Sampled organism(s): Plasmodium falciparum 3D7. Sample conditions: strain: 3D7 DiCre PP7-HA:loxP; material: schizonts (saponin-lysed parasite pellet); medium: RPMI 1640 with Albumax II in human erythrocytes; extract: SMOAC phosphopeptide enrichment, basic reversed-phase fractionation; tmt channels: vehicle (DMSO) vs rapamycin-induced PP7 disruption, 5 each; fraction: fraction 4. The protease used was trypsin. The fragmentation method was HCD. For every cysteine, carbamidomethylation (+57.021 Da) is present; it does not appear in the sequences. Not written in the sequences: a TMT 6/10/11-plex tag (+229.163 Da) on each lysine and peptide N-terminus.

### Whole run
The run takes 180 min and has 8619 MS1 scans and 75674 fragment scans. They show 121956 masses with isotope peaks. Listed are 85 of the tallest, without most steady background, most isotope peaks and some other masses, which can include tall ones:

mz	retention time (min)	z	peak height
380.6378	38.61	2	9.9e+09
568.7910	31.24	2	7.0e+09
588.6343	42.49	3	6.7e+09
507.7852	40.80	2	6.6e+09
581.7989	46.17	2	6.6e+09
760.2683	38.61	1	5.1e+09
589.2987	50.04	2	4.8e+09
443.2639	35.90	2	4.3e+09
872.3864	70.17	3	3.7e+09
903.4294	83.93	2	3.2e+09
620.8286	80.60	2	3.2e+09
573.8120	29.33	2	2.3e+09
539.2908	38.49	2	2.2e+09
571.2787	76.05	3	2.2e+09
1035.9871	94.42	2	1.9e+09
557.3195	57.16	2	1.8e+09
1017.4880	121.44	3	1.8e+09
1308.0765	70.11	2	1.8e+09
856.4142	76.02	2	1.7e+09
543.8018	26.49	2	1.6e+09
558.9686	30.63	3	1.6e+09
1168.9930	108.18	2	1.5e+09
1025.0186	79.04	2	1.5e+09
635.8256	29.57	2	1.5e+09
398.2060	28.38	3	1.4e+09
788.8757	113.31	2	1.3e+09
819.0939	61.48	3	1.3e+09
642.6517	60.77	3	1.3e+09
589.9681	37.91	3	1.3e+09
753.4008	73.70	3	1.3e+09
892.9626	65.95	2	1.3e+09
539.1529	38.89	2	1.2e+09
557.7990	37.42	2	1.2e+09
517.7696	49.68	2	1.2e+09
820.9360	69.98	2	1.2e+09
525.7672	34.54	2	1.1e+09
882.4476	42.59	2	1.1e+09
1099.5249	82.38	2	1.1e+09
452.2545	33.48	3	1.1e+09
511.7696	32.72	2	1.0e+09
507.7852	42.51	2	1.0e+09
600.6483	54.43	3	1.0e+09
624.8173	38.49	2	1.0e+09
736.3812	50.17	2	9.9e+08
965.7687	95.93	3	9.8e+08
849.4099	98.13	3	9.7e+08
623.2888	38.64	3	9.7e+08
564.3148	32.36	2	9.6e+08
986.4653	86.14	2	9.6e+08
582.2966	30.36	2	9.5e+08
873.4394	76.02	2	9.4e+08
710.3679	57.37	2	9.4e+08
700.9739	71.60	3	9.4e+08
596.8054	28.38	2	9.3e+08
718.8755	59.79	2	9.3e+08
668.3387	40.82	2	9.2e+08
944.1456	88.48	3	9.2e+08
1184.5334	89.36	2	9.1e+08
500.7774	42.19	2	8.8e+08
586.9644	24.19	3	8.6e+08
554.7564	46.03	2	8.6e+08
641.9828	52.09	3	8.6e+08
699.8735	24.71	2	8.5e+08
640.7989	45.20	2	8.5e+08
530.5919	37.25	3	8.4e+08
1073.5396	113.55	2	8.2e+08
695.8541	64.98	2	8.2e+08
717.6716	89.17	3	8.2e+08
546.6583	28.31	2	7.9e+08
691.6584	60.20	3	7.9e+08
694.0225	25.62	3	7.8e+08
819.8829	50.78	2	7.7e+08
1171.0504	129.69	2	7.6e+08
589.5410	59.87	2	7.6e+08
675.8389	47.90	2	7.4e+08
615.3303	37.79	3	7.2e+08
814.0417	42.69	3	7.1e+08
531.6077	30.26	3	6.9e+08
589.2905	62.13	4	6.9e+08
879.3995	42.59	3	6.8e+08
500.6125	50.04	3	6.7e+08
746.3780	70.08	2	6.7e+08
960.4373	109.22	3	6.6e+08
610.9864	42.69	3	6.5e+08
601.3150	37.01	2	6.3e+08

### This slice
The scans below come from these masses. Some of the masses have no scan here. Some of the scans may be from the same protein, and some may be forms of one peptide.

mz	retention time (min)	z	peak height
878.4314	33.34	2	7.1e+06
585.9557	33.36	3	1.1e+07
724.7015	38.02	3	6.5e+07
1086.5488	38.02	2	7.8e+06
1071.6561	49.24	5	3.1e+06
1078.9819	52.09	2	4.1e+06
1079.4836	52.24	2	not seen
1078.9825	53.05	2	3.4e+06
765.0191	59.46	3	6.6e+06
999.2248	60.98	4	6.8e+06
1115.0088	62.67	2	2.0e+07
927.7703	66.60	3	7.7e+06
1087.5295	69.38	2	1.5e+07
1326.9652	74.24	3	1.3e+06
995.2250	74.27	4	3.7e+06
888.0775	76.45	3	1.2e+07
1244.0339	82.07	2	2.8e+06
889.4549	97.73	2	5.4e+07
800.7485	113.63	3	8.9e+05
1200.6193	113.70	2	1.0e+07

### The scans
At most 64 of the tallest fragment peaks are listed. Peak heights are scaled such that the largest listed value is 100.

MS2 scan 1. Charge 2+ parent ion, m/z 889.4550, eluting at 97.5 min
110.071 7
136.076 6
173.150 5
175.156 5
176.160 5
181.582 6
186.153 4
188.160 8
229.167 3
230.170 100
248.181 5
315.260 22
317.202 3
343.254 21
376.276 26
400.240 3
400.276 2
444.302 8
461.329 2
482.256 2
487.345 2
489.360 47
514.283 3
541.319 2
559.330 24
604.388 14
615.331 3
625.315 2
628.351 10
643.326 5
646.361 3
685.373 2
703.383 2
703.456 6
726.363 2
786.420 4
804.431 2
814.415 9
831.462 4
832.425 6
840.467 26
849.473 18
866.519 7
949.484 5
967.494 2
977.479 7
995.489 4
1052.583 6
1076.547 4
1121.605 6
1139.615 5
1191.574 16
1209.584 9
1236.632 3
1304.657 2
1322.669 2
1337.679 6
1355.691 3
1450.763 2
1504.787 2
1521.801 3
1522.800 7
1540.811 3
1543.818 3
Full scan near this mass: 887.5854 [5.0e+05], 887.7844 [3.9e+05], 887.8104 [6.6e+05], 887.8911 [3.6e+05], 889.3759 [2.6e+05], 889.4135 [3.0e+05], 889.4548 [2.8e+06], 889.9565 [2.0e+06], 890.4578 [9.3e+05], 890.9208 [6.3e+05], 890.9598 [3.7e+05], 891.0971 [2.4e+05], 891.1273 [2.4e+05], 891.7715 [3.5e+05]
Proposed peptide: ITDS[+79.9663]GEYVDLK, 99%
Labelled peaks: 376.276 = y(1) | 489.360 = y(2) | 604.388 = y(3) | 703.456 = y(4) | 866.519 = y(5) | 1052.583 = y(7) | 343.254 = b(1) | 444.302 = b(2) | 559.330 = b(3) | 1121.605 = y(8)-H3PO4 | 1236.632 = y(9)-H3PO4 | 1337.679 = y(10)-H3PO4 | 541.319 = b(3)-H2O | 628.351 = b(4)-H3PO4 | 685.373 = b(5)-H3PO4 | 814.415 = b(6)-H3PO4 | 977.479 = b(7)-H3PO4 | 1076.547 = b(8)-H3PO4 | 1191.574 = b(9)-H3PO4 | 1304.657 = b(10)-H3PO4 | 315.260 = a(1) | 840.467 = parent-H3PO4 2+ | 136.076 = imm. Y | 230.170 = cleaved tag

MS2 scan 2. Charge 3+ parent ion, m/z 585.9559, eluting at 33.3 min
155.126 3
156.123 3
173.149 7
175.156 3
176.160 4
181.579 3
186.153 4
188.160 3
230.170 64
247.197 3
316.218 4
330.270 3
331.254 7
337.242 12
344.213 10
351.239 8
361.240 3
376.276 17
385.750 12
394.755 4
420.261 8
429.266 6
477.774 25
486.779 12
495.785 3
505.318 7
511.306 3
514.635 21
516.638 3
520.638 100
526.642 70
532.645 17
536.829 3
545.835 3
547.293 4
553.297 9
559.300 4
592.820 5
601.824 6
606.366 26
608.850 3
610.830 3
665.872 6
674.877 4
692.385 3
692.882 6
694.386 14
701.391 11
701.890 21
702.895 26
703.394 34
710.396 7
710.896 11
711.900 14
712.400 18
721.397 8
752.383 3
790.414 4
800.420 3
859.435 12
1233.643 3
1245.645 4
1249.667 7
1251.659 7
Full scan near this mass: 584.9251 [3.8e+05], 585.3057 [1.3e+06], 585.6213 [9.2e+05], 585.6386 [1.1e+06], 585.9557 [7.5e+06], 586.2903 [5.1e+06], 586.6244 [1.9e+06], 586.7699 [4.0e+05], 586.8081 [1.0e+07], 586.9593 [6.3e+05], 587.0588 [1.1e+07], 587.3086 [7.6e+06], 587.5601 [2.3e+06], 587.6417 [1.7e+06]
Proposed peptide: NKS[+79.9663]S[+79.9663]DTEK, 85%; else NKS[+79.9663]SDT[+79.9663]EK, 10%
These differ only in where the modification sits.
Labelled peaks (first sequence): 376.276 = y(1) | 505.318 = y(2) | 606.366 = y(3) | 721.397 = y(4) | 344.213 = b(1) | 351.239 = b(2) 2+ | 790.414 = y(5)-H3PO4 | 385.750 = b(3)-H3PO4 2+ | 316.218 = a(1) | 553.297 = parent-H3PO4 3+ | 230.170 = cleaved tag

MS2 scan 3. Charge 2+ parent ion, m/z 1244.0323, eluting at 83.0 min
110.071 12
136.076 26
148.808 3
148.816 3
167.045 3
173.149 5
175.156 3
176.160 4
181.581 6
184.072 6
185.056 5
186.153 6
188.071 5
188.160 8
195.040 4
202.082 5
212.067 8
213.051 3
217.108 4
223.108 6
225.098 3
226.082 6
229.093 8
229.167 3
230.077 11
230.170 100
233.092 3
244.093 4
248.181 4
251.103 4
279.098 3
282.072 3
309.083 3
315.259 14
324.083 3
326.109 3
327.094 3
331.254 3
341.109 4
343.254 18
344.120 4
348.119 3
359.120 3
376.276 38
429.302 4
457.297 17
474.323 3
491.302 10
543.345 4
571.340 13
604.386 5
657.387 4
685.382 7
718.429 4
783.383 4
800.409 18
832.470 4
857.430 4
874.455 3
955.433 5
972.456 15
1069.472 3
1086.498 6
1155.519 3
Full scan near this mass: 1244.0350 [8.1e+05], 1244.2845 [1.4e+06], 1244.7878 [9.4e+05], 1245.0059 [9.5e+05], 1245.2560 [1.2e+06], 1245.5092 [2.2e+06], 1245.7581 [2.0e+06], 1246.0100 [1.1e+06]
Proposed peptide: not identified

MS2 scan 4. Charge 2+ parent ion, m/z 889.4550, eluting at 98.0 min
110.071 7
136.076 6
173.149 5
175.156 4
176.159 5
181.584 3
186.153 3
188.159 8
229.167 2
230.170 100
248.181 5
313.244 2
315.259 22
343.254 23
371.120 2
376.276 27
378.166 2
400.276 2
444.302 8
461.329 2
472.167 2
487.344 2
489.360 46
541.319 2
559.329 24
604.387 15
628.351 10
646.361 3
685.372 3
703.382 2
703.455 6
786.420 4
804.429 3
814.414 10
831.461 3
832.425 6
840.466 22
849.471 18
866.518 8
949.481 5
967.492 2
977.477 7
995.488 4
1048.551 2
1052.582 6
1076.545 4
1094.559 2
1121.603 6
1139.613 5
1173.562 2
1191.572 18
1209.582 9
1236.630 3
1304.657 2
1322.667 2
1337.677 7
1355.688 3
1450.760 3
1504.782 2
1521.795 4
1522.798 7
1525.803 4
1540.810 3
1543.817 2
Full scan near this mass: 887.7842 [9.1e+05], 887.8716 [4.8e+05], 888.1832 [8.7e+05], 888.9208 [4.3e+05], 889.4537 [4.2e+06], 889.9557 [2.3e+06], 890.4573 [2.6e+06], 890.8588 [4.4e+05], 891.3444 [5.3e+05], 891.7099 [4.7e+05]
Same precursor as scan 1. The peaks in common include scan 1's b(2), b(3), y(1), y(2), y(3), y(4), y(5) and y(7).
Proposed peptide: ITDS[+79.9663]GEYVDLK, 99%
Labelled peaks: 376.276 = y(1) | 489.360 = y(2) | 604.387 = y(3) | 703.455 = y(4) | 866.518 = y(5) | 1052.582 = y(7) | 343.254 = b(1) | 444.302 = b(2) | 559.329 = b(3) | 1121.603 = y(8)-H3PO4 | 1236.630 = y(9)-H3PO4 | 1337.677 = y(10)-H3PO4 | 541.319 = b(3)-H2O | 628.351 = b(4)-H3PO4 | 685.372 = b(5)-H3PO4 | 814.414 = b(6)-H3PO4 | 977.477 = b(7)-H3PO4 | 1076.545 = b(8)-H3PO4 | 1191.572 = b(9)-H3PO4 | 1304.657 = b(10)-H3PO4 | 315.259 = a(1) | 840.466 = parent-H3PO4 2+ | 378.166 = int YVD | 136.076 = imm. Y | 230.170 = cleaved tag

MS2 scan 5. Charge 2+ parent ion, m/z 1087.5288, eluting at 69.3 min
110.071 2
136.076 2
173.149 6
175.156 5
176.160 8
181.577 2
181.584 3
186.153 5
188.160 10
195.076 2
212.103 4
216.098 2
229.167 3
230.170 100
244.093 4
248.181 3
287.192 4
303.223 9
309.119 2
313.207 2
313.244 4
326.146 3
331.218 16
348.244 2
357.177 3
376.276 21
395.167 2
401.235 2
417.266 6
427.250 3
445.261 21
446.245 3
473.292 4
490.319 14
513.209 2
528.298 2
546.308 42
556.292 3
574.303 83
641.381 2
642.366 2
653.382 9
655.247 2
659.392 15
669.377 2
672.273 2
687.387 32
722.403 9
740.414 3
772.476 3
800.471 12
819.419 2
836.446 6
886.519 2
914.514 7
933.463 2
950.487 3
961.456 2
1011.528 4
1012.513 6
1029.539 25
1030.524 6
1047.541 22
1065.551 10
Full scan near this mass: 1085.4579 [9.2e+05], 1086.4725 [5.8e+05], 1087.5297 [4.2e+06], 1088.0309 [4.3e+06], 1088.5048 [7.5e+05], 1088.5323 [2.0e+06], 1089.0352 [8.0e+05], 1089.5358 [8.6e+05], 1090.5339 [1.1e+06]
Proposed peptide: TNEIINDPNNS[+79.9663]YNK, 99%
Labelled peaks: 376.276 = y(1) | 490.319 = y(2) | 653.382 = y(3) | 331.218 = b(1) | 445.261 = b(2) | 574.303 = b(3) | 687.387 = b(4) | 800.471 = b(5) | 914.514 = b(6) | 1029.539 = b(7) | 473.292 = y(2)-NH3 | 722.403 = y(4)-H3PO4 | 836.446 = y(5)-H3PO4 | 950.487 = y(6)-H3PO4 | 1047.541 = y(7)-H3PO4 | 427.250 = b(2)-H2O | 556.292 = b(3)-H2O | 669.377 = b(4)-H2O | 1011.528 = b(7)-H2O | 1012.513 = b(7)-NH3 | 303.223 = a(1) | 417.266 = a(2) | 546.308 = a(3) | 659.392 = a(4) | 772.476 = a(5) | 886.519 = a(6) | 212.103 = int PN | 216.098 = int NE-CO | 244.093 = int NE | 326.146 = int PNN | 357.177 = int NEI | 136.076 = imm. Y | 230.170 = cleaved tag

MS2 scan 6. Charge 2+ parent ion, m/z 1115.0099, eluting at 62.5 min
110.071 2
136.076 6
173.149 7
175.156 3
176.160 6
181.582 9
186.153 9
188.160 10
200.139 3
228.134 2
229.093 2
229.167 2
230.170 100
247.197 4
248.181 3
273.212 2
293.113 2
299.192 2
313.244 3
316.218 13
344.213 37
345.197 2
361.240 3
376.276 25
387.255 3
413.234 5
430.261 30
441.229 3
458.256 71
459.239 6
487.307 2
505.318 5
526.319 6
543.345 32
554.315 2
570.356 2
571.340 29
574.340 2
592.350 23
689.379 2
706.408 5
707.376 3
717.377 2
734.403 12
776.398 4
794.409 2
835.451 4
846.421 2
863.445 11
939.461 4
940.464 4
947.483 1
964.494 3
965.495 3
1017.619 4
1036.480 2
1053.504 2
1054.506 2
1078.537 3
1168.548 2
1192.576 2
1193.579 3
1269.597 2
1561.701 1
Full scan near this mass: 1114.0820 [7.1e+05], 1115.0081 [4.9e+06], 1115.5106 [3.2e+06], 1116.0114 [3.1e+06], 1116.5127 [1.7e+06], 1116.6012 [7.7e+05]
Proposed peptide: NNIYETNNYS[+79.9663]DSEK, 98%
Labelled peaks: 376.276 = y(1) | 505.318 = y(2) | 592.350 = y(3) | 707.376 = y(4) | 344.213 = b(1) | 458.256 = b(2) | 571.340 = b(3) | 734.403 = b(4) | 863.445 = b(5) | 964.494 = b(6) | 1078.537 = b(7) | 1192.576 = b(8) | 487.307 = y(2)-H2O | 574.340 = y(3)-H2O | 776.398 = y(5)-H3PO4 | 939.461 = y(6)-H3PO4 | 1053.504 = y(7)-H3PO4 | 441.229 = b(2)-NH3 | 554.315 = b(3)-NH3 | 717.377 = b(4)-NH3 | 846.421 = b(5)-NH3 | 316.218 = a(1) | 430.261 = a(2) | 543.345 = a(3) | 706.408 = a(4) | 835.451 = a(5) | 200.139 = int NI-CO | 228.134 = int NI | 229.093 = int NN | 293.113 = int YE | 136.076 = imm. Y | 230.170 = cleaved tag | 940.464 = y(6)-H3PO4 M+1 | 965.495 = b(6) M+1 | 1054.506 = y(7)-H3PO4 M+1

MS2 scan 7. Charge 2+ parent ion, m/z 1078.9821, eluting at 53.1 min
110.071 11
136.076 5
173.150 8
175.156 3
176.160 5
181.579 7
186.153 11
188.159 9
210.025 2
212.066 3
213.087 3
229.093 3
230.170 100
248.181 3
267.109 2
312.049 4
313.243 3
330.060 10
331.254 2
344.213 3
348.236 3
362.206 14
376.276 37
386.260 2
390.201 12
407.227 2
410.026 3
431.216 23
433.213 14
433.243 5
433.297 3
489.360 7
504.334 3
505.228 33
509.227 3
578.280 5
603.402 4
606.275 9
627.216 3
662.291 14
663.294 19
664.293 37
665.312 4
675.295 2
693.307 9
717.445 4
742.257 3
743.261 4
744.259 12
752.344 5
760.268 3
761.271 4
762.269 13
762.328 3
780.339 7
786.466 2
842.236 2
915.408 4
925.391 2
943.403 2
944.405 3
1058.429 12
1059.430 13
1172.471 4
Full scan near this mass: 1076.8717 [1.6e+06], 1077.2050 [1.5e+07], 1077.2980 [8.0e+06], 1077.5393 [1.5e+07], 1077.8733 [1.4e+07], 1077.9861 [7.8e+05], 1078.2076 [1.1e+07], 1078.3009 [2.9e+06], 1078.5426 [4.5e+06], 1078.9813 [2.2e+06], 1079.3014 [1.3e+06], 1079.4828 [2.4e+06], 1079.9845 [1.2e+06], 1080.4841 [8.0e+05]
Proposed peptide: CDTSSYDNTS[+79.9663]NNIK, 85%; else CDTSSYDNT[+79.9663]SNNIK, 15%
These differ only in where the modification sits.
Labelled peaks (first sequence): 376.276 = y(1) | 489.360 = y(2) | 603.402 = y(3) | 717.445 = y(4) | 390.201 = b(1) | 505.228 = b(2) | 606.275 = b(3) | 693.307 = b(4) | 780.339 = b(5) | 943.403 = b(6) | 1058.429 = b(7) | 1172.471 = b(8) | 786.466 = y(5)-H3PO4 | 675.295 = b(4)-H2O | 762.328 = b(5)-H2O | 925.391 = b(6)-H2O | 362.206 = a(1) | 578.280 = a(3) | 665.312 = a(4) | 752.344 = a(5) | 915.408 = a(6) | 136.076 = imm. Y | 230.170 = cleaved tag | 944.405 = b(6) M+1 | 1059.430 = b(7) M+1

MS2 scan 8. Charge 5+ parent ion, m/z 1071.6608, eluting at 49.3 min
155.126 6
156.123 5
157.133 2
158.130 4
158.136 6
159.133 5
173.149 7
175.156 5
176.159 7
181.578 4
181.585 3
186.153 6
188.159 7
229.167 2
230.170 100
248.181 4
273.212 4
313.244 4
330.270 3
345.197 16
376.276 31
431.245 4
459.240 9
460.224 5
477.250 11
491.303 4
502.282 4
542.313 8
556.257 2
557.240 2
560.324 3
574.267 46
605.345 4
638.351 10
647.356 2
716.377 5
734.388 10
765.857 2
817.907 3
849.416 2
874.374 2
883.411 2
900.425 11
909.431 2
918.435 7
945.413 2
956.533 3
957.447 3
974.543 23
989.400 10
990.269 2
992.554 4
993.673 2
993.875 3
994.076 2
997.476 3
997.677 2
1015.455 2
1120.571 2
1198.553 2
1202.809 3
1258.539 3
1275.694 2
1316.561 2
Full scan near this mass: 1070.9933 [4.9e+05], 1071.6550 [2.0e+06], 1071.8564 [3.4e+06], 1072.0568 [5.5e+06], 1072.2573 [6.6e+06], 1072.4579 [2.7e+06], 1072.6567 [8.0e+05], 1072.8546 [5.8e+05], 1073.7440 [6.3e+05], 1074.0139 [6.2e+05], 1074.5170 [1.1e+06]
Proposed peptide: no peptide assigned

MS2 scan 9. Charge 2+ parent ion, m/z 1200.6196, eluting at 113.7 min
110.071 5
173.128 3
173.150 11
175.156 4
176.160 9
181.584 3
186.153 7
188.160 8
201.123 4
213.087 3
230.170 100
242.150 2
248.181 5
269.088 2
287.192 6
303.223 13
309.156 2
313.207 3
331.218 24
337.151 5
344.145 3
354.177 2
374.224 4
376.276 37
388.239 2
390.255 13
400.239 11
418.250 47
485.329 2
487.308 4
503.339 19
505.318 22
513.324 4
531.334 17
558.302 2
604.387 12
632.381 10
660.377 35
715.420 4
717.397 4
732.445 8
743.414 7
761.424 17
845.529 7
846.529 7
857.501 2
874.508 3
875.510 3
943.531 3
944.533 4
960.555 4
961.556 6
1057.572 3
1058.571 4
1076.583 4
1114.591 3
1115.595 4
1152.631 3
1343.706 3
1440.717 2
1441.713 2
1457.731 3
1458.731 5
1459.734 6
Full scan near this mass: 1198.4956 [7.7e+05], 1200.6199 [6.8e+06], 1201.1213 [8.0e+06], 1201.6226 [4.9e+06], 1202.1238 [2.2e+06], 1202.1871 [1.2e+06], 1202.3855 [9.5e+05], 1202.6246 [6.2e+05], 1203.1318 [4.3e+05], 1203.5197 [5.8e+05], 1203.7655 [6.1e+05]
Proposed peptide: TSIETIS[+79.9663]NGIDDIQVEK, 99%
Labelled peaks: 376.276 = y(1) | 505.318 = y(2) | 604.387 = y(3) | 732.445 = y(4) | 845.529 = y(5) | 960.555 = y(6) | 331.218 = b(1) | 418.250 = b(2) | 531.334 = b(3) | 660.377 = b(4) | 761.424 = b(5) | 874.508 = b(6) | 487.308 = y(2)-H2O | 715.420 = y(4)-NH3 | 400.239 = b(2)-H2O | 513.324 = b(3)-H2O | 743.414 = b(5)-H2O | 943.531 = b(7)-H3PO4 | 1057.572 = b(8)-H3PO4 | 1114.591 = b(9)-H3PO4 | 1457.731 = b(12)-H3PO4 | 303.223 = a(1) | 390.255 = a(2) | 503.339 = a(3) | 632.381 = a(4) | 173.128 = int SI-CO | 201.123 = int SI | 242.150 = int IQ | 344.145 = int IDD | 230.170 = cleaved tag | 846.529 = y(5) M+1 | 875.510 = b(6) M+1 | 1058.571 = b(8)-H3PO4 M+1

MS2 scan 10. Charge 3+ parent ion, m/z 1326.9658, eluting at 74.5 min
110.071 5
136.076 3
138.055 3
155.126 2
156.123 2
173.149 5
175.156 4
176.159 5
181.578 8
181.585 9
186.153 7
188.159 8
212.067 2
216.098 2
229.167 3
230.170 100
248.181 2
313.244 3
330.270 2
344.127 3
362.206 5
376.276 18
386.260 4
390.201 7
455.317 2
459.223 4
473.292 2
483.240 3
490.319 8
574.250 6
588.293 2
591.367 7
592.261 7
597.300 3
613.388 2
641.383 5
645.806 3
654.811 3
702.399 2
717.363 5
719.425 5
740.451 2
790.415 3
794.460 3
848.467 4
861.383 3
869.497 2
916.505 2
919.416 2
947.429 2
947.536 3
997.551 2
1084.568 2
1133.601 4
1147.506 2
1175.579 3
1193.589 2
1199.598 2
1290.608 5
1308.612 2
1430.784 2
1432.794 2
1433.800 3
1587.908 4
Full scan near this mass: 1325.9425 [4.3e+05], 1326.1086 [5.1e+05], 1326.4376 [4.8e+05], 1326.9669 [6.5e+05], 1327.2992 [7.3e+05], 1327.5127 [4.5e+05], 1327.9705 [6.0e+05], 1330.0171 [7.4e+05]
Proposed peptide: CSDKEDDS[+79.9663]PMDESINEPKGEVEQTNK with an M+1 precursor, 80%; else CSDKEDDSPMDES[+79.9663]INEPKGEVEQTNK with an M+1 precursor, 5%
These differ only in where the modification sits.
Labelled peaks (first sequence): 376.276 = y(1) | 490.319 = y(2) | 591.367 = y(3) | 719.425 = y(4) | 848.467 = y(5) | 947.536 = y(6) | 1133.601 = y(8) | 1587.908 = y(10) | 794.460 = y(10) 2+ | 390.201 = b(1) | 592.261 = b(3) | 1193.589 = b(6) | 597.300 = b(6) 2+ | 1308.612 = b(7) | 654.811 = b(7) 2+ | 473.292 = y(2)-NH3 | 702.399 = y(4)-NH3 | 459.223 = b(2)-H2O | 574.250 = b(3)-H2O | 1175.579 = b(6)-H2O | 588.293 = b(6)-H2O 2+ | 1290.608 = b(7)-H2O | 645.806 = b(7)-H2O 2+ | 362.206 = a(1) | 344.127 = int PMD | 641.383 = int EPKG | 717.363 = int DKED | 740.451 = int PKGEV | 869.497 = int PKGEVE | 230.170 = cleaved tag

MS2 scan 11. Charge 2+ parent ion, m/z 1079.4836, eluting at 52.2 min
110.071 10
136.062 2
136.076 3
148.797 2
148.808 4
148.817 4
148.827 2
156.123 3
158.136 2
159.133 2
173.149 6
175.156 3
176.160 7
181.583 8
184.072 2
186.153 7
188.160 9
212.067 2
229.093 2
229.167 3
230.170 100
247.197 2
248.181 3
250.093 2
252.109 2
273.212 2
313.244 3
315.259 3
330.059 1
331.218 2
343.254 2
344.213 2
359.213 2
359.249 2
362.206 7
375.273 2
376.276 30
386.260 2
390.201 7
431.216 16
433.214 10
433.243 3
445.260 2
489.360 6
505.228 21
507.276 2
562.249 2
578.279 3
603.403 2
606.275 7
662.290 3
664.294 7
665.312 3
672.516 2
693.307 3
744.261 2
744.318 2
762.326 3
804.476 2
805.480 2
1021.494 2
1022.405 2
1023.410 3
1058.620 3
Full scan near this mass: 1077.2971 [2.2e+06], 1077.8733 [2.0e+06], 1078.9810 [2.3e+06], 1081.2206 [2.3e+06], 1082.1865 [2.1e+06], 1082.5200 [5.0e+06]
Proposed peptide: CDTSSY[+79.9663]DNTSNNIK with an M+1 precursor, 45%; else CDTSS[+79.9663]YDNTSNNIK with an M+1 precursor, 30%; else CDTSSYDNT[+79.9663]SNNIK with an M+1 precursor, 10%
These differ only in where the modification sits.
Labelled peaks (first sequence): 376.276 = y(1) | 489.360 = y(2) | 603.403 = y(3) | 804.476 = y(5) | 390.201 = b(1) | 505.228 = b(2) | 606.275 = b(3) | 693.307 = b(4) | 359.249 = y(1)-NH3 | 762.326 = b(5)-H2O | 362.206 = a(1) | 578.279 = a(3) | 665.312 = a(4) | 136.076 = imm. Y | 230.170 = cleaved tag | 805.480 = y(5) M+1

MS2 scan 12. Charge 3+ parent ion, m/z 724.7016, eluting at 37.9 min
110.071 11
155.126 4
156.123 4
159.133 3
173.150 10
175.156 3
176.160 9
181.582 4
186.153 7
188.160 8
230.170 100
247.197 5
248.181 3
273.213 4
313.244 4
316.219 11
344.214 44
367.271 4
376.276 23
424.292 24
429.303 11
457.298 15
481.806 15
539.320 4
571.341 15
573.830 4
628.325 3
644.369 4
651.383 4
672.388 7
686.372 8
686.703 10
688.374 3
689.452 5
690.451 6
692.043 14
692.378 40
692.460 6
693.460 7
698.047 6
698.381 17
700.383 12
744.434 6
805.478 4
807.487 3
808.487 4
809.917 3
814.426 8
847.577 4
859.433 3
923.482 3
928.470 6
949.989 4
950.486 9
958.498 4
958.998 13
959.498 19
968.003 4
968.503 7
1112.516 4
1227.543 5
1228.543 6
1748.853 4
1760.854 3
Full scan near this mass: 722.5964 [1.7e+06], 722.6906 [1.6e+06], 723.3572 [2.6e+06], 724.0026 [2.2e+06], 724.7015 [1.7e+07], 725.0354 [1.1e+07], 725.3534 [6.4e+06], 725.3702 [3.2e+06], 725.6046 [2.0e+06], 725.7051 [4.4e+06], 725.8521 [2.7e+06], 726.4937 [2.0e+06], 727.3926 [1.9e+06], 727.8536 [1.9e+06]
Proposed peptide: NLNENNS[+79.9663]DDNKK, 99%
Labelled peaks: 376.276 = y(1) | 367.271 = y(2) 2+ | 847.577 = y(3) | 424.292 = y(3) 2+ | 481.806 = y(4) 2+ | 539.320 = y(5) 2+ | 344.214 = b(1) | 457.298 = b(2) | 571.341 = b(3) | 700.383 = b(4) | 814.426 = b(5) | 928.470 = b(6) | 573.830 = y(6)-H3PO4 2+ | 1112.516 = b(8)-H3PO4 | 1227.543 = b(9)-H3PO4 | 316.219 = a(1) | 429.303 = a(2) | 672.388 = a(4) | 692.043 = parent-H3PO4 3+ | 230.170 = cleaved tag | 1228.543 = b(9)-H3PO4 M+1

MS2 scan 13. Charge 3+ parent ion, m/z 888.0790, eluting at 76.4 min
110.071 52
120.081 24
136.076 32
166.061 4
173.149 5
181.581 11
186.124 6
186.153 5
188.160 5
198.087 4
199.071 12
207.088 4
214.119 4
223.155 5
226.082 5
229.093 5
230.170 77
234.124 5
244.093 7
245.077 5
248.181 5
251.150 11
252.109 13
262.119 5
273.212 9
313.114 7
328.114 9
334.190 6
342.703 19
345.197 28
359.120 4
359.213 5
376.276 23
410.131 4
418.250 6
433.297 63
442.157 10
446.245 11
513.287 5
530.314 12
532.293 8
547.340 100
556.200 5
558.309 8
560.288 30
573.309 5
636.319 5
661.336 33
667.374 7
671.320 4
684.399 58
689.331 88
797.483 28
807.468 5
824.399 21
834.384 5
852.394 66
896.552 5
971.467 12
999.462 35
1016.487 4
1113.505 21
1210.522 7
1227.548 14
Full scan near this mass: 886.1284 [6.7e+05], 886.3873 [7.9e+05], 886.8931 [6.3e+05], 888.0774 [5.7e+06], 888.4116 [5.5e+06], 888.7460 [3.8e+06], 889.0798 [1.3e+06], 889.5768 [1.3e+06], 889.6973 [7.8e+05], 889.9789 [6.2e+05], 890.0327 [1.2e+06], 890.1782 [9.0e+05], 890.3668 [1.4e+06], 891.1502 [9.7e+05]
Proposed peptide: DTNEYFNNT[+79.9663]DENVLHNGK, 99%
Labelled peaks: 376.276 = y(1) | 433.297 = y(2) | 547.340 = y(3) | 684.399 = y(4) | 342.703 = y(4) 2+ | 797.483 = y(5) | 896.552 = y(6) | 345.197 = b(1) | 446.245 = b(2) | 560.288 = b(3) | 689.331 = b(4) | 852.394 = b(5) | 999.462 = b(6) | 1113.505 = b(7) | 1227.548 = b(8) | 530.314 = y(3)-NH3 | 667.374 = y(4)-NH3 | 334.190 = y(4)-NH3 2+ | 671.320 = b(4)-H2O | 834.384 = b(5)-H2O | 1210.522 = b(8)-NH3 | 418.250 = a(2) | 532.293 = a(3) | 661.336 = a(4) | 824.399 = a(5) | 971.467 = a(6) | 186.124 = int NV-CO | 214.119 = int NV | 223.155 = int LH-CO | 226.082 = int NE-H2O | 229.093 = int NN | 234.124 = int FN-CO | 244.093 = int NE | 245.077 = int DE | 251.150 = int LH | 252.109 = int HN | 262.119 = int FN | 359.120 = int DEN | 110.071 = imm. H | 120.081 = imm. F | 136.076 = imm. Y | 230.170 = cleaved tag

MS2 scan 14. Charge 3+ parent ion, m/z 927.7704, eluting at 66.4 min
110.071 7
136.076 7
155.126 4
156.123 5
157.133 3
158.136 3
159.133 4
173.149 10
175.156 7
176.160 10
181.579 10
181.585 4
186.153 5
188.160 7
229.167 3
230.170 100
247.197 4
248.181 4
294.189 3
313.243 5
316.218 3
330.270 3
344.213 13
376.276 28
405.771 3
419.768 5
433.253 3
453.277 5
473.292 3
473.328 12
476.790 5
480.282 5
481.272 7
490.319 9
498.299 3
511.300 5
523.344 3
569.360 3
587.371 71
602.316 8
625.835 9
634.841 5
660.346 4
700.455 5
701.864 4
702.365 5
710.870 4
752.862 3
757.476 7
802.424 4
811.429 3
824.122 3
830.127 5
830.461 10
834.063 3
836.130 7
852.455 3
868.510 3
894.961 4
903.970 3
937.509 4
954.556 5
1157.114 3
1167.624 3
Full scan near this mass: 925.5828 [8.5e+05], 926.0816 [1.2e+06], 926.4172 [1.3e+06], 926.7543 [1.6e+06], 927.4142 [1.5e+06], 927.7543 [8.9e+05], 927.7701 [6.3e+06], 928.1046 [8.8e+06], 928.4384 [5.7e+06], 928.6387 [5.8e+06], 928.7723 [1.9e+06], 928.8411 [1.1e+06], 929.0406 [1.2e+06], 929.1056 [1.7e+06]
Proposed peptide: NHKNS[+79.9663]NDS[+79.9663]TLS[+79.9663]QGLPNK, 60%; else NHKNS[+79.9663]NDST[+79.9663]LS[+79.9663]QGLPNK, 25%; else NHKNS[+79.9663]NDS[+79.9663]T[+79.9663]LSQGLPNK, 10%
These differ only in where the modification sits.
Labelled peaks (first sequence): 376.276 = y(1) | 490.319 = y(2) | 587.371 = y(3) | 294.189 = y(3) 2+ | 700.455 = y(4) | 757.476 = y(5) | 344.213 = b(1) | 481.272 = b(2) | 419.768 = b(3) 2+ | 476.790 = b(4) 2+ | 473.292 = y(2)-NH3 | 569.360 = y(3)-H2O | 868.510 = y(6)-NH3 | 954.556 = y(7)-H3PO4 | 511.300 = b(5)-H3PO4 2+ | 625.835 = b(7)-H3PO4 2+ | 316.218 = a(1) | 453.277 = a(2) | 110.071 = imm. H | 230.170 = cleaved tag

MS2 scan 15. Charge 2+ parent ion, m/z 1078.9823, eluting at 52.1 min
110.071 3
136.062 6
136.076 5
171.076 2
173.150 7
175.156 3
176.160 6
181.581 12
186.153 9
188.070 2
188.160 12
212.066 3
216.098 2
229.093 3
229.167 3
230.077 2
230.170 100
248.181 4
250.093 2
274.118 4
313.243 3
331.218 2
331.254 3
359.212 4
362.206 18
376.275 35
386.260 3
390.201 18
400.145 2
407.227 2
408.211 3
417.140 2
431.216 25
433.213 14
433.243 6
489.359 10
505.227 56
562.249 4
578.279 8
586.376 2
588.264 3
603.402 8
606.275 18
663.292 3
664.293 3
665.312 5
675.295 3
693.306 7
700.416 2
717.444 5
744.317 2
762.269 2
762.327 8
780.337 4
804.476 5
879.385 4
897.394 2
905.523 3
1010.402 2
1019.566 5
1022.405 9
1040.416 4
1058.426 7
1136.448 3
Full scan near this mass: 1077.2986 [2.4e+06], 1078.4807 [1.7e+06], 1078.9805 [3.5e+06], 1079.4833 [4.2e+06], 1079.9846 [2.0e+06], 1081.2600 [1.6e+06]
Same precursor as scan 7. A modification may sit on another residue here, which would move the fragments between the two sites. Shared peaks include that scan's b(1), b(2), b(3), b(4), y(1), y(2), y(3) and y(4).
Proposed peptide: CDTSS[+79.9663]YDNTSNNIK, 70%; else CDTSSY[+79.9663]DNTSNNIK, 20%
These differ only in where the modification sits.
Labelled peaks (first sequence): 376.275 = y(1) | 489.359 = y(2) | 603.402 = y(3) | 717.444 = y(4) | 804.476 = y(5) | 905.523 = y(6) | 1019.566 = y(7) | 390.201 = b(1) | 505.227 = b(2) | 606.275 = b(3) | 693.306 = b(4) | 586.376 = y(3)-NH3 | 700.416 = y(4)-NH3 | 588.264 = b(3)-H2O | 675.295 = b(4)-H2O | 762.327 = b(5)-H3PO4 | 1040.416 = b(7)-H3PO4 | 362.206 = a(1) | 578.279 = a(3) | 665.312 = a(4) | 216.098 = int NT | 229.093 = int NN | 230.077 = int DN | 136.076 = imm. Y | 230.170 = cleaved tag

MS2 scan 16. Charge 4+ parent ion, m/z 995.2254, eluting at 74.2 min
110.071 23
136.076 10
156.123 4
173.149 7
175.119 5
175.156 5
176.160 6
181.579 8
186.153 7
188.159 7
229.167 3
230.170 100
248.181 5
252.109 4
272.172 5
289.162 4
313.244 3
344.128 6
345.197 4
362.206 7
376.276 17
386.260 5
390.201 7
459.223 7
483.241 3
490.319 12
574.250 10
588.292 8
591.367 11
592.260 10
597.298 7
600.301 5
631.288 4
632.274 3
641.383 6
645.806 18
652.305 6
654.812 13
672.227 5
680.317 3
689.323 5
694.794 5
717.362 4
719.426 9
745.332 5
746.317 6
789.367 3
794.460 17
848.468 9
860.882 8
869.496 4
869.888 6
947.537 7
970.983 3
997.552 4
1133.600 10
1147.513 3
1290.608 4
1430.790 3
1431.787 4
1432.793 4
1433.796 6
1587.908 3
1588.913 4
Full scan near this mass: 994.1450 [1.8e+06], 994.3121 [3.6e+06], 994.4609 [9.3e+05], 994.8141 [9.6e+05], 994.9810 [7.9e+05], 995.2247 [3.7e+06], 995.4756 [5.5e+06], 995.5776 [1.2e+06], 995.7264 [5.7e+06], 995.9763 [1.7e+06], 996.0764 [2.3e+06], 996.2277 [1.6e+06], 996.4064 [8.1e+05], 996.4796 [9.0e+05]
Proposed peptide: CS[+79.9663]DKEDDSPMDESINEPKGEVEQTNK, 90%; else CSDKEDDS[+79.9663]PMDESINEPKGEVEQTNK, 5%
These differ only in where the modification sits.
Labelled peaks (first sequence): 376.276 = y(1) | 490.319 = y(2) | 591.367 = y(3) | 719.426 = y(4) | 848.468 = y(5) | 947.537 = y(6) | 1133.600 = y(8) | 1587.908 = y(10) | 794.460 = y(10) 2+ | 390.201 = b(1) | 672.227 = b(3) | 694.794 = b(7) 2+ | 459.223 = b(2)-H3PO4 | 574.250 = b(3)-H3PO4 | 588.292 = b(6)-H3PO4 2+ | 1290.608 = b(7)-H3PO4 | 645.806 = b(7)-H3PO4 2+ | 689.323 = b(8)-H3PO4 2+ | 860.882 = b(11)-H3PO4 2+ | 362.206 = a(1) | 344.128 = int PMD | 641.383 = int EPKG | 717.362 = int DKED | 869.496 = int PKGEVE | 230.170 = cleaved tag | 1588.913 = y(10) M+1

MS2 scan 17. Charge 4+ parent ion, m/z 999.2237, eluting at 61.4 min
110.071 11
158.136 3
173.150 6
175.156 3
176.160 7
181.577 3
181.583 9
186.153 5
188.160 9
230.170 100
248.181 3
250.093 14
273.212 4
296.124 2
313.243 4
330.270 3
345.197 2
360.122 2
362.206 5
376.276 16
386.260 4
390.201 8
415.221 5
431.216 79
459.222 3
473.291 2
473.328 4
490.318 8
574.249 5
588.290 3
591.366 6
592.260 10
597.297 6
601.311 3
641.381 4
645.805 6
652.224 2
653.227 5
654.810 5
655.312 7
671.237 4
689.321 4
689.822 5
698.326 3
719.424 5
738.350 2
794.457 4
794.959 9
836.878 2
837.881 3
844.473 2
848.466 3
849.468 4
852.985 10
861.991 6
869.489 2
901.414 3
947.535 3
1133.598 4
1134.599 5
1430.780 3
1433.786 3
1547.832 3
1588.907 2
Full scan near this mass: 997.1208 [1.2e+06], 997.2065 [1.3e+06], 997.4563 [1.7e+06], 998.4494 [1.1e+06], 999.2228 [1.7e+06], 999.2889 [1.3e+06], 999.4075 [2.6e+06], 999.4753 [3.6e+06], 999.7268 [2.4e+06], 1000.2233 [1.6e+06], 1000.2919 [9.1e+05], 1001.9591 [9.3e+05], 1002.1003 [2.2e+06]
Relative to scan 16, the neutral mass is about 15.99 Da heavier. Shared peaks include that scan's y(1), y(2), y(3), y(4), y(5), y(6), y(8) and y(10) 2+.
Proposed peptide: CSDKEDDS[+79.9663]PM[+15.9949]DESINEPKGEVEQTNK, 75%; else CSDKEDDSPM[+15.9949]DES[+79.9663]INEPKGEVEQTNK, 15%; else CS[+79.9663]DKEDDSPM[+15.9949]DESINEPKGEVEQTNK, 5%
These differ only in where the modification sits.
Labelled peaks (first sequence): 376.276 = y(1) | 490.318 = y(2) | 591.366 = y(3) | 719.424 = y(4) | 848.466 = y(5) | 947.535 = y(6) | 1133.598 = y(8) | 794.457 = y(10) 2+ | 390.201 = b(1) | 592.260 = b(3) | 597.297 = b(6) 2+ | 654.810 = b(7) 2+ | 473.291 = y(2)-NH3 | 459.222 = b(2)-H2O | 574.249 = b(3)-H2O | 588.290 = b(6)-H2O 2+ | 645.805 = b(7)-H2O 2+ | 689.321 = b(8)-H3PO4 2+ | 362.206 = a(1) | 360.122 = int PM[+15.9949]D | 641.381 = int EPKG | 869.489 = int PKGEVE | 230.170 = cleaved tag | 655.312 = b(7) 2+ M+1 | 689.822 = b(8)-H3PO4 2+ M+1 | 1134.599 = y(8) M+1

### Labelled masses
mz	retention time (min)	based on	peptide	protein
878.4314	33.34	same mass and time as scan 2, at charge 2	NKS[+79.9663]S[+79.9663]DTEK (site uncertain)	1-phosphatidylinositol 4-kinase (Q8I406)
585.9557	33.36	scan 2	NKS[+79.9663]S[+79.9663]DTEK (site uncertain)	1-phosphatidylinositol 4-kinase (Q8I406)
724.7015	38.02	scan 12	NLNENNS[+79.9663]DDNKK	1-phosphatidylinositol 4-kinase (Q8I406)
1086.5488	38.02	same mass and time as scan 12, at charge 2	NLNENNS[+79.9663]DDNKK	1-phosphatidylinositol 4-kinase (Q8I406)
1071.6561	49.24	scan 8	not assigned	-
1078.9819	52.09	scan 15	CDTSS[+79.9663]YDNTSNNIK (site uncertain)	1-phosphatidylinositol 4-kinase (Q8I406)
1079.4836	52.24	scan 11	CDTSSY[+79.9663]DNTSNNIK with an M+1 precursor (site uncertain)	1-phosphatidylinositol 4-kinase (Q8I406)
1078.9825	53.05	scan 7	CDTSSYDNTS[+79.9663]NNIK (site uncertain)	1-phosphatidylinositol 4-kinase (Q8I406)
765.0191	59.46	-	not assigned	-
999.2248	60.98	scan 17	CSDKEDDS[+79.9663]PM[+15.9949]DESINEPKGEVEQTNK (site uncertain)	Uncharacterized protein (Q8I5Q2)
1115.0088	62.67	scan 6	NNIYETNNYS[+79.9663]DSEK	1-phosphatidylinositol 4-kinase (Q8I406)
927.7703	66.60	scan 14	NHKNS[+79.9663]NDS[+79.9663]TLS[+79.9663]QGLPNK (site uncertain)	1-phosphatidylinositol 4-kinase (Q8I406)
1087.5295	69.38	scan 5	TNEIINDPNNS[+79.9663]YNK	Uncharacterized protein (Q8I5Q2)
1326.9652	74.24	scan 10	CSDKEDDS[+79.9663]PMDESINEPKGEVEQTNK with an M+1 precursor (site uncertain)	Uncharacterized protein (Q8I5Q2)
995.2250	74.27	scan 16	CS[+79.9663]DKEDDSPMDESINEPKGEVEQTNK (site uncertain)	Uncharacterized protein (Q8I5Q2)
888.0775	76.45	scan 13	DTNEYFNNT[+79.9663]DENVLHNGK	Uncharacterized protein (Q8I5Q2)
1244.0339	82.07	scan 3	not assigned	-
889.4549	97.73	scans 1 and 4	ITDS[+79.9663]GEYVDLK	Uncharacterized protein (Q8I5Q2)
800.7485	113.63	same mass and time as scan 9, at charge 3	TSIETIS[+79.9663]NGIDDIQVEK	1-phosphatidylinositol 4-kinase (Q8I406)
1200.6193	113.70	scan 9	TSIETIS[+79.9663]NGIDDIQVEK	1-phosphatidylinositol 4-kinase (Q8I406)

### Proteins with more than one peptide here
- Scans 1, 4, 5, 10, 13, 16 and 17: 4 peptides of Uncharacterized protein (PF3D7_1215400, Q8I5Q2). These scans cover residues 279-289, 341-366, 461-474 and 485-502 of its 616 residues.
- Scans 2, 6, 7, 9, 11, 12, 14 and 15: 6 peptides of 1-phosphatidylinositol 4-kinase (PF3D7_0509800, Q8I406). These scans cover residues 81-92, 337-358, 568-584 and 1135-1165 of its 1559 residues.